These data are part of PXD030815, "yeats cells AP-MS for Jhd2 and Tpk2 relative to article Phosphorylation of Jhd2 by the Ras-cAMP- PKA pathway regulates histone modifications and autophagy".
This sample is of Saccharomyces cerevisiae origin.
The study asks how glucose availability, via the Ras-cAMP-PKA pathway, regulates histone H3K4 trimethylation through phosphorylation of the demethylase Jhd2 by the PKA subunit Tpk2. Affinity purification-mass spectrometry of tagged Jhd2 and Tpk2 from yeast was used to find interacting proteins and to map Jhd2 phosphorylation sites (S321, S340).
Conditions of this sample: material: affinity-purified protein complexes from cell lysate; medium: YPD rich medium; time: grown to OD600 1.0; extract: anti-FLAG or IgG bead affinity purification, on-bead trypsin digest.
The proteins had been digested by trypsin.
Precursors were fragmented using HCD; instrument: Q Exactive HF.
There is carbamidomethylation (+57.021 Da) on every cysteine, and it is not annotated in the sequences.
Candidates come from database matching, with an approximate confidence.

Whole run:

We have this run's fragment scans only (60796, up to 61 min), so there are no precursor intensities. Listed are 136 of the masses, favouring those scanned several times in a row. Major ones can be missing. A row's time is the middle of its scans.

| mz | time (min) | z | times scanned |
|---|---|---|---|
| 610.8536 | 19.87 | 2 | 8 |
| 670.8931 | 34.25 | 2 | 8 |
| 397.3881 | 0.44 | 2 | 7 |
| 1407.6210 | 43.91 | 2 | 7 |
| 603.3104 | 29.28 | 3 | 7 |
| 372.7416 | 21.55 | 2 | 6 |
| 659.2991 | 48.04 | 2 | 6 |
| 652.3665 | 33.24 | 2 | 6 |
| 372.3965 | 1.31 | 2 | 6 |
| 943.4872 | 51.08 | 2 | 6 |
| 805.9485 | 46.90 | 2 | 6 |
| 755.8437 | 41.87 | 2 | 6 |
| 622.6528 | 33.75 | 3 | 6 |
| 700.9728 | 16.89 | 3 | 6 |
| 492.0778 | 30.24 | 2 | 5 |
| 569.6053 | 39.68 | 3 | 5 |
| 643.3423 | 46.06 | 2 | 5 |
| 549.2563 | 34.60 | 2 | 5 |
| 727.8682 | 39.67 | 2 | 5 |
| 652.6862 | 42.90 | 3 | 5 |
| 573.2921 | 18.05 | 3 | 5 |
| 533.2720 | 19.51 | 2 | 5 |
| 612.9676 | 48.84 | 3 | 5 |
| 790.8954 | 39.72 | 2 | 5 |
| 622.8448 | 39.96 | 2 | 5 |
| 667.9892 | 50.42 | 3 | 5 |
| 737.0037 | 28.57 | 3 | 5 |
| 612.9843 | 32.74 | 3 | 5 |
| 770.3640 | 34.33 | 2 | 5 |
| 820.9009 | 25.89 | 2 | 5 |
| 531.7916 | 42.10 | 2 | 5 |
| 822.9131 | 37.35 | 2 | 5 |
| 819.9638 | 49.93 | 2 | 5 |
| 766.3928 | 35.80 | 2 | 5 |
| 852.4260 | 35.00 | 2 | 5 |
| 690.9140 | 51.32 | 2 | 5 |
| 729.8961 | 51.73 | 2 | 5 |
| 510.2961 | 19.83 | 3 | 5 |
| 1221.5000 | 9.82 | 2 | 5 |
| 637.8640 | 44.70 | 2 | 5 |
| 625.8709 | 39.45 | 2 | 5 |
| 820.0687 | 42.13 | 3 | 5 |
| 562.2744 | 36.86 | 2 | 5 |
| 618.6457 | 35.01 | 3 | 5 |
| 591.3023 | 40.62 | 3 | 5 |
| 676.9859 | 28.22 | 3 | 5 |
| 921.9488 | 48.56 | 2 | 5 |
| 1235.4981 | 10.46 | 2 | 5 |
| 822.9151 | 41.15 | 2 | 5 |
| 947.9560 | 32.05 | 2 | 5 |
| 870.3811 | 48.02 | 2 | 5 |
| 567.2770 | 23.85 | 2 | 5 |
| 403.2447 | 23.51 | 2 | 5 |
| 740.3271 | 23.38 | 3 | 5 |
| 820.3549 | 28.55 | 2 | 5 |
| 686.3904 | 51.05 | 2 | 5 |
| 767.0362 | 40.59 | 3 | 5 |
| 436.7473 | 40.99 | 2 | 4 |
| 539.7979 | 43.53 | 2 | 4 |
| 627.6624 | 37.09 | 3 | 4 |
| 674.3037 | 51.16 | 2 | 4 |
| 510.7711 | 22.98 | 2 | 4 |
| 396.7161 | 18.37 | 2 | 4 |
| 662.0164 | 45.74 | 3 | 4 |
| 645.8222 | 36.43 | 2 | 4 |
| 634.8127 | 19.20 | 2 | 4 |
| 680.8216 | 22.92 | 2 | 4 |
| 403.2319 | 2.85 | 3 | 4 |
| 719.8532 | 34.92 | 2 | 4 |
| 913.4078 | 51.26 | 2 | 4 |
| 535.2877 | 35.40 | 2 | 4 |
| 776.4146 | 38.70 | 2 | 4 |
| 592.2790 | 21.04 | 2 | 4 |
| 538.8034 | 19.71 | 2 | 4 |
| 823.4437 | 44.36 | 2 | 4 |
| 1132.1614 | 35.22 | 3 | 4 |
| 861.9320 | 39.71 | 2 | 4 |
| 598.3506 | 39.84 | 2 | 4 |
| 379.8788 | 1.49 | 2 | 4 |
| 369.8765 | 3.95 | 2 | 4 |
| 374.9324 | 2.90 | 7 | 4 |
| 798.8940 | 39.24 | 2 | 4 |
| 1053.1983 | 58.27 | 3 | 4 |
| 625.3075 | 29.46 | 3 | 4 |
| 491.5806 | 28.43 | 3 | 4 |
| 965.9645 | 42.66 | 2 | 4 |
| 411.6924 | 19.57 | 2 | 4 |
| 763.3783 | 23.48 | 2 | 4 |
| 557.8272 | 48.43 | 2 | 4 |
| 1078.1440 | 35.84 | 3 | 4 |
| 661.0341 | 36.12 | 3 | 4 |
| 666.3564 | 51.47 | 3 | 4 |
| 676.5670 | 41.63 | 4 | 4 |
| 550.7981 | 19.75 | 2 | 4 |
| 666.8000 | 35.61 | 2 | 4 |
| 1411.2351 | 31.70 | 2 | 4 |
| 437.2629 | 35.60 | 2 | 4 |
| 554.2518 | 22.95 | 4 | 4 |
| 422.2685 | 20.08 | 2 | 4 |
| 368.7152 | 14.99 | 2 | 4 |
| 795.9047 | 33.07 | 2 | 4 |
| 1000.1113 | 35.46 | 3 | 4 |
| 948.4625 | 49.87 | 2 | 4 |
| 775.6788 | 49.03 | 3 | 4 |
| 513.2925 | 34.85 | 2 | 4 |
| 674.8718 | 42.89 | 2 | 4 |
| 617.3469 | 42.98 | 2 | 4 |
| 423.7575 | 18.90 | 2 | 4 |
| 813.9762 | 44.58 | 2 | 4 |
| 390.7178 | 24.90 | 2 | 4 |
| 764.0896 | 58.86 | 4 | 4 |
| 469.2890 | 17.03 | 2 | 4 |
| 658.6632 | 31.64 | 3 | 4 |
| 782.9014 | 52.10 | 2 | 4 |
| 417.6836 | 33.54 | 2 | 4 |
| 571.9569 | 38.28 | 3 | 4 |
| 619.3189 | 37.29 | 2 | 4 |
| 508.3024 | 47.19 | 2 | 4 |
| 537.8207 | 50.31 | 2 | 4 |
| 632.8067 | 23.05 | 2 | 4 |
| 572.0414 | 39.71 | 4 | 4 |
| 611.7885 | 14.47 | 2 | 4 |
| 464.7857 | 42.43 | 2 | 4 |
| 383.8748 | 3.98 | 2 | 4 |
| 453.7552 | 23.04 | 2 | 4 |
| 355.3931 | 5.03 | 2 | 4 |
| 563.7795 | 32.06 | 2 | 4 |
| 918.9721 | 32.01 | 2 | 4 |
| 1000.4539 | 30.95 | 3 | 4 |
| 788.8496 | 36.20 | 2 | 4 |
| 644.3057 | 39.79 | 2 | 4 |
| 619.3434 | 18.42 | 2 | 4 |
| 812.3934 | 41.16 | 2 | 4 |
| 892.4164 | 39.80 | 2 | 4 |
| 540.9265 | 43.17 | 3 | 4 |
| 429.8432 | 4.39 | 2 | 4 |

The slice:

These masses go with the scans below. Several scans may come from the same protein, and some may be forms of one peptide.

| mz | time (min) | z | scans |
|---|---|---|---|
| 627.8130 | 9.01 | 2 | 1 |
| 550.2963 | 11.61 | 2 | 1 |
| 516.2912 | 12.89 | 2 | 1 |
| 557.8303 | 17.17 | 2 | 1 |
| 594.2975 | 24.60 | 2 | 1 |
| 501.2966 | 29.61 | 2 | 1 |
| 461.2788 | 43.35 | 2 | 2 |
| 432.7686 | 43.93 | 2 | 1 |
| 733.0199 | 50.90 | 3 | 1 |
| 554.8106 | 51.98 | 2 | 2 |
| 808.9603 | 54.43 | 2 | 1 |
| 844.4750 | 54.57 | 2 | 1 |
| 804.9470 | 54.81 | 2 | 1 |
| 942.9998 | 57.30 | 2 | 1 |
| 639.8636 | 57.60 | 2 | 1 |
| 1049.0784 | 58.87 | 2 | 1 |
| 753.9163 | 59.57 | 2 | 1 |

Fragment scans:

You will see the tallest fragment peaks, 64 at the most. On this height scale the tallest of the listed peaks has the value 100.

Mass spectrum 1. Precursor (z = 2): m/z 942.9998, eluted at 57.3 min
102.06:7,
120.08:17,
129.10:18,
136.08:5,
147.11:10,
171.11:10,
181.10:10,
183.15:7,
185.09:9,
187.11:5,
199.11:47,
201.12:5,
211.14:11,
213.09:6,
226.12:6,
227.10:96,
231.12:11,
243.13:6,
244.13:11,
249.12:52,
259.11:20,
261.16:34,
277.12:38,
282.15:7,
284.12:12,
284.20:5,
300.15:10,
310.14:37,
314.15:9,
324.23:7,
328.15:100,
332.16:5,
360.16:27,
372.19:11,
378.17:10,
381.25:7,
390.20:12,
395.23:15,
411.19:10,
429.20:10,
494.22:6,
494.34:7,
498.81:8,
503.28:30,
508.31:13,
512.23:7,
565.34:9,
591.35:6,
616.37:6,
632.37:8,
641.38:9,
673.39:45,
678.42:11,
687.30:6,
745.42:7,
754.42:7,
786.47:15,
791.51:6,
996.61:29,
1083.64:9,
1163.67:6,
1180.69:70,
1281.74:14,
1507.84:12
Best match: EFTPETPSPLIGILENK (almost certain, 99%)
From: ATP-dependent 6-phosphofructokinase subunit alpha (PFK1, P16861)
Interpreted peaks: y1 = 147.11, y2 = 261.16, y3 = 390.20, y4 = 503.28, y5 = 616.37, y6 = 673.39, y7 = 786.47, y9 = 996.61, y9^2 = 498.81, y10 = 1083.64, y11 = 1180.69, y12 = 1281.74, y12^2 = 641.38, y14 = 1507.84, y14^2 = 754.42, b2 = 277.12, b3 = 378.17, y1-H2O = 129.10, y2-NH3 = 244.13, y3-H2O = 372.19, y11-NH3 = 1163.67, y12-H2O^2 = 632.37, y14-H2O^2 = 745.42, b2-H2O = 259.11, b3-H2O = 360.16, b6-H2O = 687.30, a1 = 102.06, a2 = 249.12, internal-IG = 171.11, internal-TP-H2O = 181.10, internal-PL-CO = 183.15, internal-PS = 185.09, internal-TP = 199.11, internal-PL = 211.14, internal-PE = 227.10, internal-LE = 243.13, internal-PSP = 282.15, internal-LIG = 284.20, internal-TPE-H2O = 310.14, internal-PLI = 324.23, internal-TPE = 328.15, internal-PLIG = 381.25, internal-PSPL = 395.23, internal-TPET = 429.20, internal-PLIGI = 494.34, internal-PSPLI = 508.31, internal-PETPS = 512.23, internal-PSPLIG = 565.34, Imm-F = 120.08

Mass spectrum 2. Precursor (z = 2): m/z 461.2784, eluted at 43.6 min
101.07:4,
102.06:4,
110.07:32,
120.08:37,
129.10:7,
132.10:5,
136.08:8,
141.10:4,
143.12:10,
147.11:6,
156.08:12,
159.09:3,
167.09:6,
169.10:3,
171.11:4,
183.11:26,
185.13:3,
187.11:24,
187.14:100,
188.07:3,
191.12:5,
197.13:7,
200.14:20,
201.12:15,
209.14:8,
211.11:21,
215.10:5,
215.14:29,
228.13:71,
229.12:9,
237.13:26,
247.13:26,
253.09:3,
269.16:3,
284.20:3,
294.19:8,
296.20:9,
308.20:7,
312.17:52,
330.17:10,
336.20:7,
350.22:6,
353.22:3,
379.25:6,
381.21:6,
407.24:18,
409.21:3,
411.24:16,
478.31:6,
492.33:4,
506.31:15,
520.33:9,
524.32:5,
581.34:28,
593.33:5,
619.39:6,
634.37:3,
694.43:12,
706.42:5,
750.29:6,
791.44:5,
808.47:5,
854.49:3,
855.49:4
Best match: LNIGIVHVG (almost certain, 99%)
From: ATP-dependent 6-phosphofructokinase subunit alpha (PFK1, P16861)
Interpreted peaks: y3 = 312.17, y4 = 411.24, y5 = 524.32, y6 = 581.34, y7 = 694.43, y8 = 808.47, b2 = 228.13, y8-NH3 = 791.44, b2-NH3 = 211.11, b4-NH3 = 381.21, a2 = 200.14, internal-IGI = 284.20, internal-VHV = 336.20, internal-IVH = 350.22, internal-GIVH = 407.24, Imm-H = 110.07

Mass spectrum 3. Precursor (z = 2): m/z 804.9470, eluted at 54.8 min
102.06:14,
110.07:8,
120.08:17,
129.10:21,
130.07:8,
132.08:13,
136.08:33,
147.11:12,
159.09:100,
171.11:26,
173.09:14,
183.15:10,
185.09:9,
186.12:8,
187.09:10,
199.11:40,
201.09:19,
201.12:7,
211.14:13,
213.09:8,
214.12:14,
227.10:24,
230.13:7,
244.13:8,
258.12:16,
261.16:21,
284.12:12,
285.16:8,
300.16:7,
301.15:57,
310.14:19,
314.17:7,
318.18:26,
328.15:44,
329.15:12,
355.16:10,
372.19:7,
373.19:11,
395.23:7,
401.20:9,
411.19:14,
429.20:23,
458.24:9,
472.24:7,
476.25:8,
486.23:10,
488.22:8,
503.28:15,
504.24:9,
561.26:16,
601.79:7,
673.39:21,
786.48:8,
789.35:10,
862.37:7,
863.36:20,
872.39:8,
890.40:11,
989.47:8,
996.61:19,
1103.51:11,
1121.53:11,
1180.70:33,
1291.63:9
Relative to scan 1, the neutral mass is about 276.11 Da lighter. Shared peaks include scan 1's y1, y2, y4, y6, y7, y9 and y11.
Best match: TPETPSPLIGILENK (almost certain, 99%)
From: ATP-dependent 6-phosphofructokinase subunit alpha (PFK1, P16861)
Interpreted peaks: y1 = 147.11, y2 = 261.16, y4 = 503.28, y6 = 673.39, y7 = 786.48, y9 = 996.61, y11 = 1180.70, b2 = 199.11, b3 = 328.15, b4 = 429.20, y1-H2O = 129.10, y2-NH3 = 244.13, y3-H2O = 372.19, b3-H2O = 310.14, b4-H2O = 411.19, a2 = 171.11, a3 = 300.16, a4 = 401.20, internal-PSPL = 395.23, Imm-E = 102.06

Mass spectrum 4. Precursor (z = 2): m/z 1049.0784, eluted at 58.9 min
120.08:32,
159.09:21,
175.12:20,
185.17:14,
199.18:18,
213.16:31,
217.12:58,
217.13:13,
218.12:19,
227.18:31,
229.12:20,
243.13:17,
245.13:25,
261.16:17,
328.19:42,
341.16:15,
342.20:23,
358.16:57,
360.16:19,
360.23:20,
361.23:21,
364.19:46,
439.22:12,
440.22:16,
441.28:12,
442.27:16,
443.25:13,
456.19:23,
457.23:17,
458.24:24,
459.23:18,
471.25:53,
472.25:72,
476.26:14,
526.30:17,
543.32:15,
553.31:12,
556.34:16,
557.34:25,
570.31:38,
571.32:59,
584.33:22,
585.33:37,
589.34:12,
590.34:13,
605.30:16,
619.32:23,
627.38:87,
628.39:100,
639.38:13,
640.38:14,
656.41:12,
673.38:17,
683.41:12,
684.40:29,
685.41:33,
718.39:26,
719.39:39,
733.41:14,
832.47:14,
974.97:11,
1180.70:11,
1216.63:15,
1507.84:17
Best match: VLEFTPETPSPLIGILENK (about even, 50%)
From: ATP-dependent 6-phosphofructokinase subunit alpha (PFK1, P16861), if the peptide is right
Interpreted peaks: y2 = 261.16, y6 = 673.38, y11 = 1180.70, y14 = 1507.84, b2 = 213.16, b3 = 342.20, a2 = 185.17, Imm-F = 120.08

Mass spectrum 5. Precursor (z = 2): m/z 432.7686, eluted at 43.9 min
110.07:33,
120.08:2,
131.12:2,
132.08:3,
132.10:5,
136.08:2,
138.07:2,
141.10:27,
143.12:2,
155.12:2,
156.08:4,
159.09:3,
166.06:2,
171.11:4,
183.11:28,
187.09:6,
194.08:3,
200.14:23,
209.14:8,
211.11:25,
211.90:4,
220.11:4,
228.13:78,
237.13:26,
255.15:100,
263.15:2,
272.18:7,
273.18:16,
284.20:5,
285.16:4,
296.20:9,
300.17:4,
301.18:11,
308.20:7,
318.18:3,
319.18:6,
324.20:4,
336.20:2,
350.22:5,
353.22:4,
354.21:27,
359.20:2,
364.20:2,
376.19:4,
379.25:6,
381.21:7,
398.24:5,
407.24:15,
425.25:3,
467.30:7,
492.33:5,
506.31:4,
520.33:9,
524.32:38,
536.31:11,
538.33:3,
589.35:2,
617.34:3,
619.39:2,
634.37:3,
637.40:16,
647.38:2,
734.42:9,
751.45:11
Compared with scan 2, this peptide measures about 57.02 Da lighter. Recurring here: scan 2's b2. Shifted by that mass: that scan's y3 to 255.15 (y2 here), y4 to 354.21 (y3 here), y5 to 467.30 (y4 here), y6 to 524.32 (y5 here), y7 to 637.40 (y6 here).
Best match: LNIGIVHV (almost certain, 99%)
From: ATP-dependent 6-phosphofructokinase subunit alpha (PFK1, P16861)
Interpreted peaks: y2 = 255.15, y3 = 354.21, y4 = 467.30, y5 = 524.32, y6 = 637.40, y7 = 751.45, b2 = 228.13, b4 = 398.24, y2-H2O = 237.13, y3-H2O = 336.20, y7-NH3 = 734.42, b2-NH3 = 211.11, b3-NH3 = 324.20, b4-NH3 = 381.21, a2 = 200.14, internal-IG-CO = 143.12, internal-IG = 171.11, internal-IGI = 284.20, internal-NIG = 285.16, internal-IVH = 350.22, internal-GIVH = 407.24, Imm-H = 110.07

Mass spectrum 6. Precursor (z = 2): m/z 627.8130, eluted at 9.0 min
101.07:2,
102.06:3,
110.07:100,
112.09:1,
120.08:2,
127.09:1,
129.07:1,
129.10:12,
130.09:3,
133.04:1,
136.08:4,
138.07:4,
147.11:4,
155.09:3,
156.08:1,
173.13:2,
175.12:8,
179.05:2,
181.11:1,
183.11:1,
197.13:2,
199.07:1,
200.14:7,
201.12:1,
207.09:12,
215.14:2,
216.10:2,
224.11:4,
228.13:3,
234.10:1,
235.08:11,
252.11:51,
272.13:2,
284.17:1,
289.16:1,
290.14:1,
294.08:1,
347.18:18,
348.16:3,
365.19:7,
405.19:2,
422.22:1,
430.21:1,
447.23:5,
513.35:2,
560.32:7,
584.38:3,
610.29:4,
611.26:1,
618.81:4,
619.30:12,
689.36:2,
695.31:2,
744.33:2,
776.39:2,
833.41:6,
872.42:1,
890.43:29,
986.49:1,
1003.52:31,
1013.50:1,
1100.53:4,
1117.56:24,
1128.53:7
Best match: HNLGGSEIGTNR (almost certain, 99%)
From: ATP-dependent 6-phosphofructokinase subunit alpha (PFK1, P16861)
Interpreted peaks: y1 = 175.12, y2 = 289.16, y4 = 447.23, y5 = 560.32, y6 = 689.36, y7 = 776.39, y8 = 833.41, y9 = 890.43, y10 = 1003.52, y11 = 1117.56, b2 = 252.11, b3 = 365.19, b4 = 422.22, b7 = 695.31, y2-NH3 = 272.13, y9-H2O = 872.42, y10-NH3 = 986.49, y11-NH3 = 1100.53, b2-H2O = 234.10, b2-NH3 = 235.08, b3-H2O = 347.18, b4-NH3 = 405.19, a2 = 224.11, precursor-H2O^2 = 618.81, precursor-NH3^2 = 619.30, internal-NL-CO = 200.14, internal-TN = 216.10, internal-NL = 228.13, Imm-E = 102.06, Imm-H = 110.07, Imm-R-NH3 = 112.09

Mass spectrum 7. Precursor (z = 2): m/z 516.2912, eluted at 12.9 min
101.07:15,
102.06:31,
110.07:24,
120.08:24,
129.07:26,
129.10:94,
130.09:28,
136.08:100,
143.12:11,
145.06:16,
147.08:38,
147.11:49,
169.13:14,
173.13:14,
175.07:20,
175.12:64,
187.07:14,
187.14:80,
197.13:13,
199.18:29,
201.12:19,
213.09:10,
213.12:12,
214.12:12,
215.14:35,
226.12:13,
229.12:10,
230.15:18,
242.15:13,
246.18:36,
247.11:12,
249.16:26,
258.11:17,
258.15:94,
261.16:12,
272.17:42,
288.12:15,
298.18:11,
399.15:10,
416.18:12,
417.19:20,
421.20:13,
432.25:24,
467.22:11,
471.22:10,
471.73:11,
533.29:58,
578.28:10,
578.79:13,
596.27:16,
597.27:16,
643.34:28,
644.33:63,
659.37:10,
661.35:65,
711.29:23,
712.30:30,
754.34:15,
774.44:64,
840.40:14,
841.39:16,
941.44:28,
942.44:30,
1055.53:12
Best match: SGLIQTGEVK (almost certain, 99%)
From: ATP-dependent 6-phosphofructokinase subunit alpha (PFK1, P16861)
Interpreted peaks: y1 = 147.11, y2 = 246.18, y4 = 432.25, y5 = 533.29, y6 = 661.35, y7 = 774.44, b2 = 145.06, b3 = 258.15, y1-H2O = 129.10, y1-NH3 = 130.09, y6-H2O = 643.34, y6-NH3 = 644.33, a3 = 230.15, internal-TGE = 288.12, internal-QTGE = 416.18, Imm-Q = 101.07, Imm-E = 102.06

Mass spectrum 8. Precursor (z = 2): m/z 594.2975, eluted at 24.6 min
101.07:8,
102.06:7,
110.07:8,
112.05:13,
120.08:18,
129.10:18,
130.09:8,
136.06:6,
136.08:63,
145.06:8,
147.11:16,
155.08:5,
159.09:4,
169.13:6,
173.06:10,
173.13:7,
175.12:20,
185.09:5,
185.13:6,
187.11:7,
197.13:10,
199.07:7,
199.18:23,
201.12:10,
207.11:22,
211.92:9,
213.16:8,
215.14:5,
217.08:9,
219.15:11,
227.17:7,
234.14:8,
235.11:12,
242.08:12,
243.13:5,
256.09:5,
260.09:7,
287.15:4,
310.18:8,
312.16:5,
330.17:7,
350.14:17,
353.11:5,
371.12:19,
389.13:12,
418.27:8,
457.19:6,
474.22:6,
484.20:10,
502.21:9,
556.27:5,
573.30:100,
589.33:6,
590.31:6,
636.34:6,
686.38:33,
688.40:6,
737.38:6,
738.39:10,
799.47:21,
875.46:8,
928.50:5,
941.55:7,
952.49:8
Best match: DGSELLPVSDR (almost certain, 99%)
From: ATP-dependent 6-phosphofructokinase subunit alpha (PFK1, P16861)
Interpreted peaks: y1 = 175.12, y5 = 573.30, y5^2 = 287.15, y6 = 686.38, y7 = 799.47, y8 = 928.50, b2 = 173.06, b3 = 260.09, b4 = 389.13, b5 = 502.21, y5-NH3 = 556.27, b3-H2O = 242.08, b4-H2O = 371.12, b5-H2O = 484.20, a2 = 145.06, a5 = 474.22, internal-SEL-H2O = 312.16, internal-SEL = 330.17, Imm-E = 102.06

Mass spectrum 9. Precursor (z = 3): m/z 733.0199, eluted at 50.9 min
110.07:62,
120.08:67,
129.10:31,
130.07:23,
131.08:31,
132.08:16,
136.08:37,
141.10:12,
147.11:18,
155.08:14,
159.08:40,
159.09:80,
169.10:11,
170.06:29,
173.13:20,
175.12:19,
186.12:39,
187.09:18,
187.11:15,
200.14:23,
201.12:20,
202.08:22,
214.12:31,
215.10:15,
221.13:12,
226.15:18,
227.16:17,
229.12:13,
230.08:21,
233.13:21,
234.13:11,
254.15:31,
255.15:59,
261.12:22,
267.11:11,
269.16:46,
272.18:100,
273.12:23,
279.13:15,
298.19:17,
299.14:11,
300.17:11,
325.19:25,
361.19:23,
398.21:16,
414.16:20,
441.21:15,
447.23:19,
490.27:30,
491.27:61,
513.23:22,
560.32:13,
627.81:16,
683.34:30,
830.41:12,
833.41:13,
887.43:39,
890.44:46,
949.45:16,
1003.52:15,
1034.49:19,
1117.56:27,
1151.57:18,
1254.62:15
Relative to scan 6, this peptide measures about 942.43 Da heavier. Shared peaks include scan 6's y1, y4, y5, y8, y9, y10 and y11.
Best match: WIDVENWHNLGGSEIGTNR (almost certain, 99%)
From: ATP-dependent 6-phosphofructokinase subunit alpha (PFK1, P16861)
Interpreted peaks: y1 = 175.12, y4 = 447.23, y5 = 560.32, y8 = 833.41, y9 = 890.44, y10 = 1003.52, y11 = 1117.56, y12 = 1254.62, y12^2 = 627.81, y17^2 = 949.45, b2 = 300.17, a2 = 272.18, internal-GGS = 202.08, internal-GTN = 273.12, Imm-H = 110.07, Imm-W = 159.09

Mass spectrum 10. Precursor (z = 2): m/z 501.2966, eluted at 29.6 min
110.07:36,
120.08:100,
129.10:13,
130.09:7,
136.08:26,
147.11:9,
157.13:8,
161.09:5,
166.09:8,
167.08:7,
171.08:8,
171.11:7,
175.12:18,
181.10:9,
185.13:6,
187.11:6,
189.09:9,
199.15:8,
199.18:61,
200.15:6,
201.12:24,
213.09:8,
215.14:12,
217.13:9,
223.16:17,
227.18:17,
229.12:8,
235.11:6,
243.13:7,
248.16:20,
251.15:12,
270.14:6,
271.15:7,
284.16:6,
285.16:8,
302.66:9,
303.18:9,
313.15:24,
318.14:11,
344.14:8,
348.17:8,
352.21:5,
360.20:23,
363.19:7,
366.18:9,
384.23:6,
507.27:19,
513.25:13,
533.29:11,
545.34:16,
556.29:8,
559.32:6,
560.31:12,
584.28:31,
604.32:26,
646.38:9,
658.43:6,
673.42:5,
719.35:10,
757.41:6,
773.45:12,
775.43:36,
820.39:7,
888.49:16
Best match: LIELGLDTK (almost certain, 99%)
From: ATP-dependent 6-phosphofructokinase subunit alpha (PFK1, P16861)
Interpreted peaks: y1 = 147.11, y2 = 248.16, y3 = 363.19, y5 = 533.29, y6 = 646.38, y7 = 775.43, b2 = 227.18, y1-H2O = 129.10, y1-NH3 = 130.09, y7-H2O = 757.41, a2 = 199.18

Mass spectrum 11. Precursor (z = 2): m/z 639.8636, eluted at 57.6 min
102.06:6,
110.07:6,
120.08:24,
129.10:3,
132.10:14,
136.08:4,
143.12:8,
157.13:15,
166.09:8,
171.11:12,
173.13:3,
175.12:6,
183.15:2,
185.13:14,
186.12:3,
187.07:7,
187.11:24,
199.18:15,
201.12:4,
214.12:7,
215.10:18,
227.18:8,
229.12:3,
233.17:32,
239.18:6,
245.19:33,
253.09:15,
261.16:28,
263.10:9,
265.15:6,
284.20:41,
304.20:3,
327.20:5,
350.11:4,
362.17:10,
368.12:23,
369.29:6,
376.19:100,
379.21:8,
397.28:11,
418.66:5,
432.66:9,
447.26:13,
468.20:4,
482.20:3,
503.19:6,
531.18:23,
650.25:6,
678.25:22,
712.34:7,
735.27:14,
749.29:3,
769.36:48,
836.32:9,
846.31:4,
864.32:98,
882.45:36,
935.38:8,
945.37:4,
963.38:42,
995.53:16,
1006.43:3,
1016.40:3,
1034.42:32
Best match: GLIILGGFEGFR (almost certain, 99%)
From: ATP-dependent 6-phosphofructokinase subunit alpha (PFK1, P16861)
Interpreted peaks: y1 = 175.12, y3 = 379.21, y6 = 712.34, y7 = 769.36, y8 = 882.45, y9 = 995.53, b2 = 171.11, b3 = 284.20, b4 = 397.28, a2 = 143.12, a4 = 369.29, Imm-E = 102.06, Imm-F = 120.08

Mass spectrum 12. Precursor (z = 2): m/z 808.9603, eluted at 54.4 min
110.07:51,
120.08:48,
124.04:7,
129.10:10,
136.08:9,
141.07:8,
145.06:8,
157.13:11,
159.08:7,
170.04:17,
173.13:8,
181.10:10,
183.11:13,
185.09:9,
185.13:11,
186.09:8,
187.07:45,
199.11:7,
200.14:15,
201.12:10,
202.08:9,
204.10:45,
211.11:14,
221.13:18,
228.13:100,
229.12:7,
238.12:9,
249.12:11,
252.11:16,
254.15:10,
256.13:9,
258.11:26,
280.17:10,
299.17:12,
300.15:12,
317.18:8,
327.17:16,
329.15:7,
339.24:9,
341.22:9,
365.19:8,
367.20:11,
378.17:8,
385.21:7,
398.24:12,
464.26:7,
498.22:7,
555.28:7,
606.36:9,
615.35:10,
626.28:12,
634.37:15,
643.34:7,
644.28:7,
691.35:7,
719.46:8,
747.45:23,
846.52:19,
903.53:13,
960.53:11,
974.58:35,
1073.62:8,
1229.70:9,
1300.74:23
Best match: LNIGIVHVGAPSAALNA (almost certain, 99%)
From: ATP-dependent 6-phosphofructokinase subunit alpha (PFK1, P16861)
Interpreted peaks: y2 = 204.10, y3 = 317.18, y7 = 643.34, b2 = 228.13, b3 = 341.22, b4 = 398.24, b7 = 747.45, b8 = 846.52, b9 = 903.53, b10 = 974.58, b13 = 1229.70, b13^2 = 615.35, b14 = 1300.74, y2-H2O = 186.09, y2-NH3 = 187.07, y3-H2O = 299.17, y3-NH3 = 300.15, b2-NH3 = 211.11, b13-H2O^2 = 606.36, a2 = 200.14, internal-SA-H2O = 141.07, internal-AL-CO = 157.13, internal-SA = 159.08, internal-PS = 185.09, internal-AL = 185.13, internal-APS-H2O = 238.12, internal-APS = 256.13, internal-APSA = 327.17, internal-HVGA = 365.19, Imm-H = 110.07

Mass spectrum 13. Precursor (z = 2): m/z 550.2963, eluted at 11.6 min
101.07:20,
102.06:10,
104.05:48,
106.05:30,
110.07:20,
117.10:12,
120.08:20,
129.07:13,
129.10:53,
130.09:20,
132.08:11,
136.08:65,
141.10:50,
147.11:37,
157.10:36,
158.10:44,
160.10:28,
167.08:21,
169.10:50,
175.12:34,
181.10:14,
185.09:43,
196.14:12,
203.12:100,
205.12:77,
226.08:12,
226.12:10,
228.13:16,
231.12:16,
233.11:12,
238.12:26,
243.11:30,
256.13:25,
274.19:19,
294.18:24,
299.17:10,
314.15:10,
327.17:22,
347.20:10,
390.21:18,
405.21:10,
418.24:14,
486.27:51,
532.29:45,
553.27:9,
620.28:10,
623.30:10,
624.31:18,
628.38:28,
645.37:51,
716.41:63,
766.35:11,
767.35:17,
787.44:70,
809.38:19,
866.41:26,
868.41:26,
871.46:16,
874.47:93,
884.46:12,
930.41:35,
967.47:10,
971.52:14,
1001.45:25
Best match: GAPSAALNAATR (almost certain, 99%)
From: ATP-dependent 6-phosphofructokinase subunit alpha (PFK1, P16861)
Interpreted peaks: y1 = 175.12, y3 = 347.20, y4 = 418.24, y5 = 532.29, y6 = 645.37, y7 = 716.41, y8 = 787.44, y9 = 874.47, y10 = 971.52, y10^2 = 486.27, b2 = 129.07, b3 = 226.12, a2 = 101.07, internal-APS-H2O = 238.12, internal-APS = 256.13, internal-ALN = 299.17, internal-APSA = 327.17

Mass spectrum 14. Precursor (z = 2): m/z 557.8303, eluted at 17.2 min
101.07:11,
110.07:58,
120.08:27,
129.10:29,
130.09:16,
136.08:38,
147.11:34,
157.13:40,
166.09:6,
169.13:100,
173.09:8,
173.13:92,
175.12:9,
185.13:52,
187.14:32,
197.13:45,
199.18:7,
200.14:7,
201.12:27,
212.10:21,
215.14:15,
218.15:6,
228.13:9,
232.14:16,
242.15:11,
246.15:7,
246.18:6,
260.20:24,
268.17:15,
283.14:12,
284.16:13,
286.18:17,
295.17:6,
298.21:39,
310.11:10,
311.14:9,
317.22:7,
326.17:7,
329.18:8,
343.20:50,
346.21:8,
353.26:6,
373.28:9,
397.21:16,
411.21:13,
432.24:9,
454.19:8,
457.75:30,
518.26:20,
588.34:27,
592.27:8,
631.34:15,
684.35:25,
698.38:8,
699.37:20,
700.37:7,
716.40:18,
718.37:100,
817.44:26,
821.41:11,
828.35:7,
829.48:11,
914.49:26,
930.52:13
Best match: LATLQGVDAVK (highly likely, 90%)
From: ATP-dependent 6-phosphofructokinase subunit alpha (PFK1, P16861)
Interpreted peaks: y1 = 147.11, y2 = 246.18, y3 = 317.22, y4 = 432.24, y6 = 588.34, y7 = 716.40, y8 = 829.48, y9 = 930.52, b2 = 185.13, b3 = 286.18, y1-H2O = 129.10, y1-NH3 = 130.09, y7-H2O = 698.38, y7-NH3 = 699.37, b3-H2O = 268.17, a2 = 157.13, internal-TLQ = 343.20, Imm-Q = 101.07

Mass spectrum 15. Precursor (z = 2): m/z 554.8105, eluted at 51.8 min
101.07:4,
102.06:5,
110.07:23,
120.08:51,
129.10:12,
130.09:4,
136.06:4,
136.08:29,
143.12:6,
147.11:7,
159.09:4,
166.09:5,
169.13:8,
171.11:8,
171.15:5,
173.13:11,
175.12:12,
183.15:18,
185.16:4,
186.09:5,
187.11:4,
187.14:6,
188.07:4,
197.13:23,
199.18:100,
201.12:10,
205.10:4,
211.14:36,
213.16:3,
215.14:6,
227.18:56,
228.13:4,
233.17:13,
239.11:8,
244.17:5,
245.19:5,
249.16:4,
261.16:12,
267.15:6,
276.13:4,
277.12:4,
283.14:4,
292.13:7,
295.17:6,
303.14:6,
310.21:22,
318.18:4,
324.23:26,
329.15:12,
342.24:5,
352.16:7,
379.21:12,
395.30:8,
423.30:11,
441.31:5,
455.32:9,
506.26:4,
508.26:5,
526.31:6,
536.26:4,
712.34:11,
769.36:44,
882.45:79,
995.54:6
Relative to scan 11, the neutral mass is about 170.11 Da lighter. The peaks in common include that scan's y1, y3, y6, y7, y8 and y9. Moved by the same mass: scan 11's b4 to 227.18 (b2 here).
Best match: IILGGFEGFR (almost certain, 99%)
From: ATP-dependent 6-phosphofructokinase subunit alpha (PFK1, P16861)
Interpreted peaks: y1 = 175.12, y3 = 379.21, y4 = 508.26, y6 = 712.34, y7 = 769.36, y8 = 882.45, y9 = 995.54, b2 = 227.18, a2 = 199.18, internal-LG-CO = 143.12, internal-LG = 171.11, internal-GF = 205.10, internal-LGG = 228.13, internal-FE = 277.12, Imm-E = 102.06, Imm-F = 120.08

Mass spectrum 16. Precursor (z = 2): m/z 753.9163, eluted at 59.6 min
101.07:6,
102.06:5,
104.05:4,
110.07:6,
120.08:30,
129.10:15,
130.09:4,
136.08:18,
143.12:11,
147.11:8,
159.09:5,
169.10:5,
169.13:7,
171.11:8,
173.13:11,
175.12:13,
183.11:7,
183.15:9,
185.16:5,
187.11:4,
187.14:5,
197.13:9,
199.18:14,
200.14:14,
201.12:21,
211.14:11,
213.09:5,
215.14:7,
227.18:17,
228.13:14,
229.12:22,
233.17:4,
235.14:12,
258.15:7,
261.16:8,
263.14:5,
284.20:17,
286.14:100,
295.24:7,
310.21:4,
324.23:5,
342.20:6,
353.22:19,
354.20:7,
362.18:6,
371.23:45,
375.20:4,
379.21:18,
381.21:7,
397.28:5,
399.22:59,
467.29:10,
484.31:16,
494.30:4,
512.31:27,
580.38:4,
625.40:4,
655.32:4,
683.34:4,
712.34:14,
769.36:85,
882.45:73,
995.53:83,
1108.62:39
Relative to scan 11, this peptide measures about 228.11 Da heavier. The peaks in common include that scan's y1, y3, y6, y7, y8 and y9. Moved by the same mass: scan 11's b2 to 399.22 (b4 here), b3 to 512.31 (b5 here), b4 to 625.40 (b6 here).
Best match: LDGLIILGGFEGFR (almost certain, 99%)
From: ATP-dependent 6-phosphofructokinase subunit alpha (PFK1, P16861)
Interpreted peaks: y1 = 175.12, y3 = 379.21, y5 = 655.32, y6 = 712.34, y7 = 769.36, y8 = 882.45, y9 = 995.53, y10 = 1108.62, b2 = 229.12, b3 = 286.14, b4 = 399.22, b5 = 512.31, b6 = 625.40, y3-NH3 = 362.18, b5-H2O = 494.30, a2 = 201.12, a3 = 258.15, a4 = 371.23, a5 = 484.31, internal-GL-CO = 143.12, internal-GL = 171.11, internal-LI-CO = 199.18, internal-LI = 227.18, internal-LGG = 228.13, internal-GLI = 284.20, internal-LGGF = 375.20, Imm-E = 102.06, Imm-F = 120.08

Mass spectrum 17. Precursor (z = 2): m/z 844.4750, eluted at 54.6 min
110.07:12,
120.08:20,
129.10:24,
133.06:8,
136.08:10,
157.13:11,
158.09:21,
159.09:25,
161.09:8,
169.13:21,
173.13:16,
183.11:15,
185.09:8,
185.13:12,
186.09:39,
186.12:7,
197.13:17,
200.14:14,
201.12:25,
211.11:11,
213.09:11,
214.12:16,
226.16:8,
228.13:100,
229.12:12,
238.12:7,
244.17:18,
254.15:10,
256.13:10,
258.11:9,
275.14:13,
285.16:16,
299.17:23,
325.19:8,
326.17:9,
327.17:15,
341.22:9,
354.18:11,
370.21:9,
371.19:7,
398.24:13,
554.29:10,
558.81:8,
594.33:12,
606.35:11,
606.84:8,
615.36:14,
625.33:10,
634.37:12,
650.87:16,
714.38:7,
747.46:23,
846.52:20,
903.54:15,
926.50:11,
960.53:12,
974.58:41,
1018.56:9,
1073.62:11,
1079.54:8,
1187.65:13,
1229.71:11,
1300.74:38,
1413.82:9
Compared with scan 12, this peptide measures about 71.03 Da heavier. Recurring here: scan 12's b4, b7, b8, b9, b10, b13, b13^2 and b14. Moved by the same mass: scan 12's y2 to 275.14 (y3 here), y7 to 714.38 (y8 here).
Best match: LNIGIVHVGAPSAALNAA (almost certain, 99%)
From: ATP-dependent 6-phosphofructokinase subunit alpha (PFK1, P16861)
Interpreted peaks: y2 = 161.09, y3 = 275.14, y8 = 714.38, b2 = 228.13, b3 = 341.22, b4 = 398.24, b7 = 747.46, b8 = 846.52, b9 = 903.54, b10 = 974.58, b13 = 1229.71, b13^2 = 615.36, b14 = 1300.74, b14^2 = 650.87, b15 = 1413.82, y3-NH3 = 258.11, y4-H2O = 370.21, y4-NH3 = 371.19, b2-NH3 = 211.11, b13-H2O^2 = 606.35, b13-NH3^2 = 606.84, a2 = 200.14, internal-AL-CO = 157.13, internal-NA-CO = 158.09, internal-PS = 185.09, internal-AL = 185.13, internal-NA = 186.09, internal-APS-H2O = 238.12, internal-APS = 256.13, internal-NIG = 285.16, internal-ALN = 299.17, internal-VGAP = 325.19, internal-APSA = 327.17, Imm-H = 110.07

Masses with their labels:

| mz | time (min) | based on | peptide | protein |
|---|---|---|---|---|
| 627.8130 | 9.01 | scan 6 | HNLGGSEIGTNR | PFK1 |
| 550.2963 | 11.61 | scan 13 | GAPSAALNAATR | PFK1 |
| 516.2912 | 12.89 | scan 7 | SGLIQTGEVK | PFK1 |
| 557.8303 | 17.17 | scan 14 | LATLQGVDAVK | PFK1 |
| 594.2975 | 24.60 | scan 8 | DGSELLPVSDR | PFK1 |
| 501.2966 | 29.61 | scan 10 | LIELGLDTK | PFK1 |
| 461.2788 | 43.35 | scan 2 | LNIGIVHVG | PFK1 |
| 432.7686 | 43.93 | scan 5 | LNIGIVHV | PFK1 |
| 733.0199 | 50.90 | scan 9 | WIDVENWHNLGGSEIGTNR | PFK1 |
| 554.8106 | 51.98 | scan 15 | IILGGFEGFR | PFK1 |
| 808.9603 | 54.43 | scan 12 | LNIGIVHVGAPSAALNA | PFK1 |
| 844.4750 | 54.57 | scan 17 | LNIGIVHVGAPSAALNAA | PFK1 |
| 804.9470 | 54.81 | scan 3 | TPETPSPLIGILENK | PFK1 |
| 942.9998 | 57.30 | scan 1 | EFTPETPSPLIGILENK | PFK1 |
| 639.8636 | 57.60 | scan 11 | GLIILGGFEGFR | PFK1 |
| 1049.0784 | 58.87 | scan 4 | VLEFTPETPSPLIGILENK (only a guess) | PFK1, if the peptide is right |
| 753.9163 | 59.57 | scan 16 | LDGLIILGGFEGFR | PFK1 |

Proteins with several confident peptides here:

- Scans 1, 2, 3, 5, 6, 7, 8, 9, 10, 11, 12, 13, 14, 15, 16 and 17: 16 peptides of ATP-dependent 6-phosphofructokinase subunit alpha (PFK1, P16861). These scans cover residues 474-482, 502-512, 516-532, 583-613, 634-643, 647-665 and 684-697 of its 987 residues. Scan 4 may belong here too.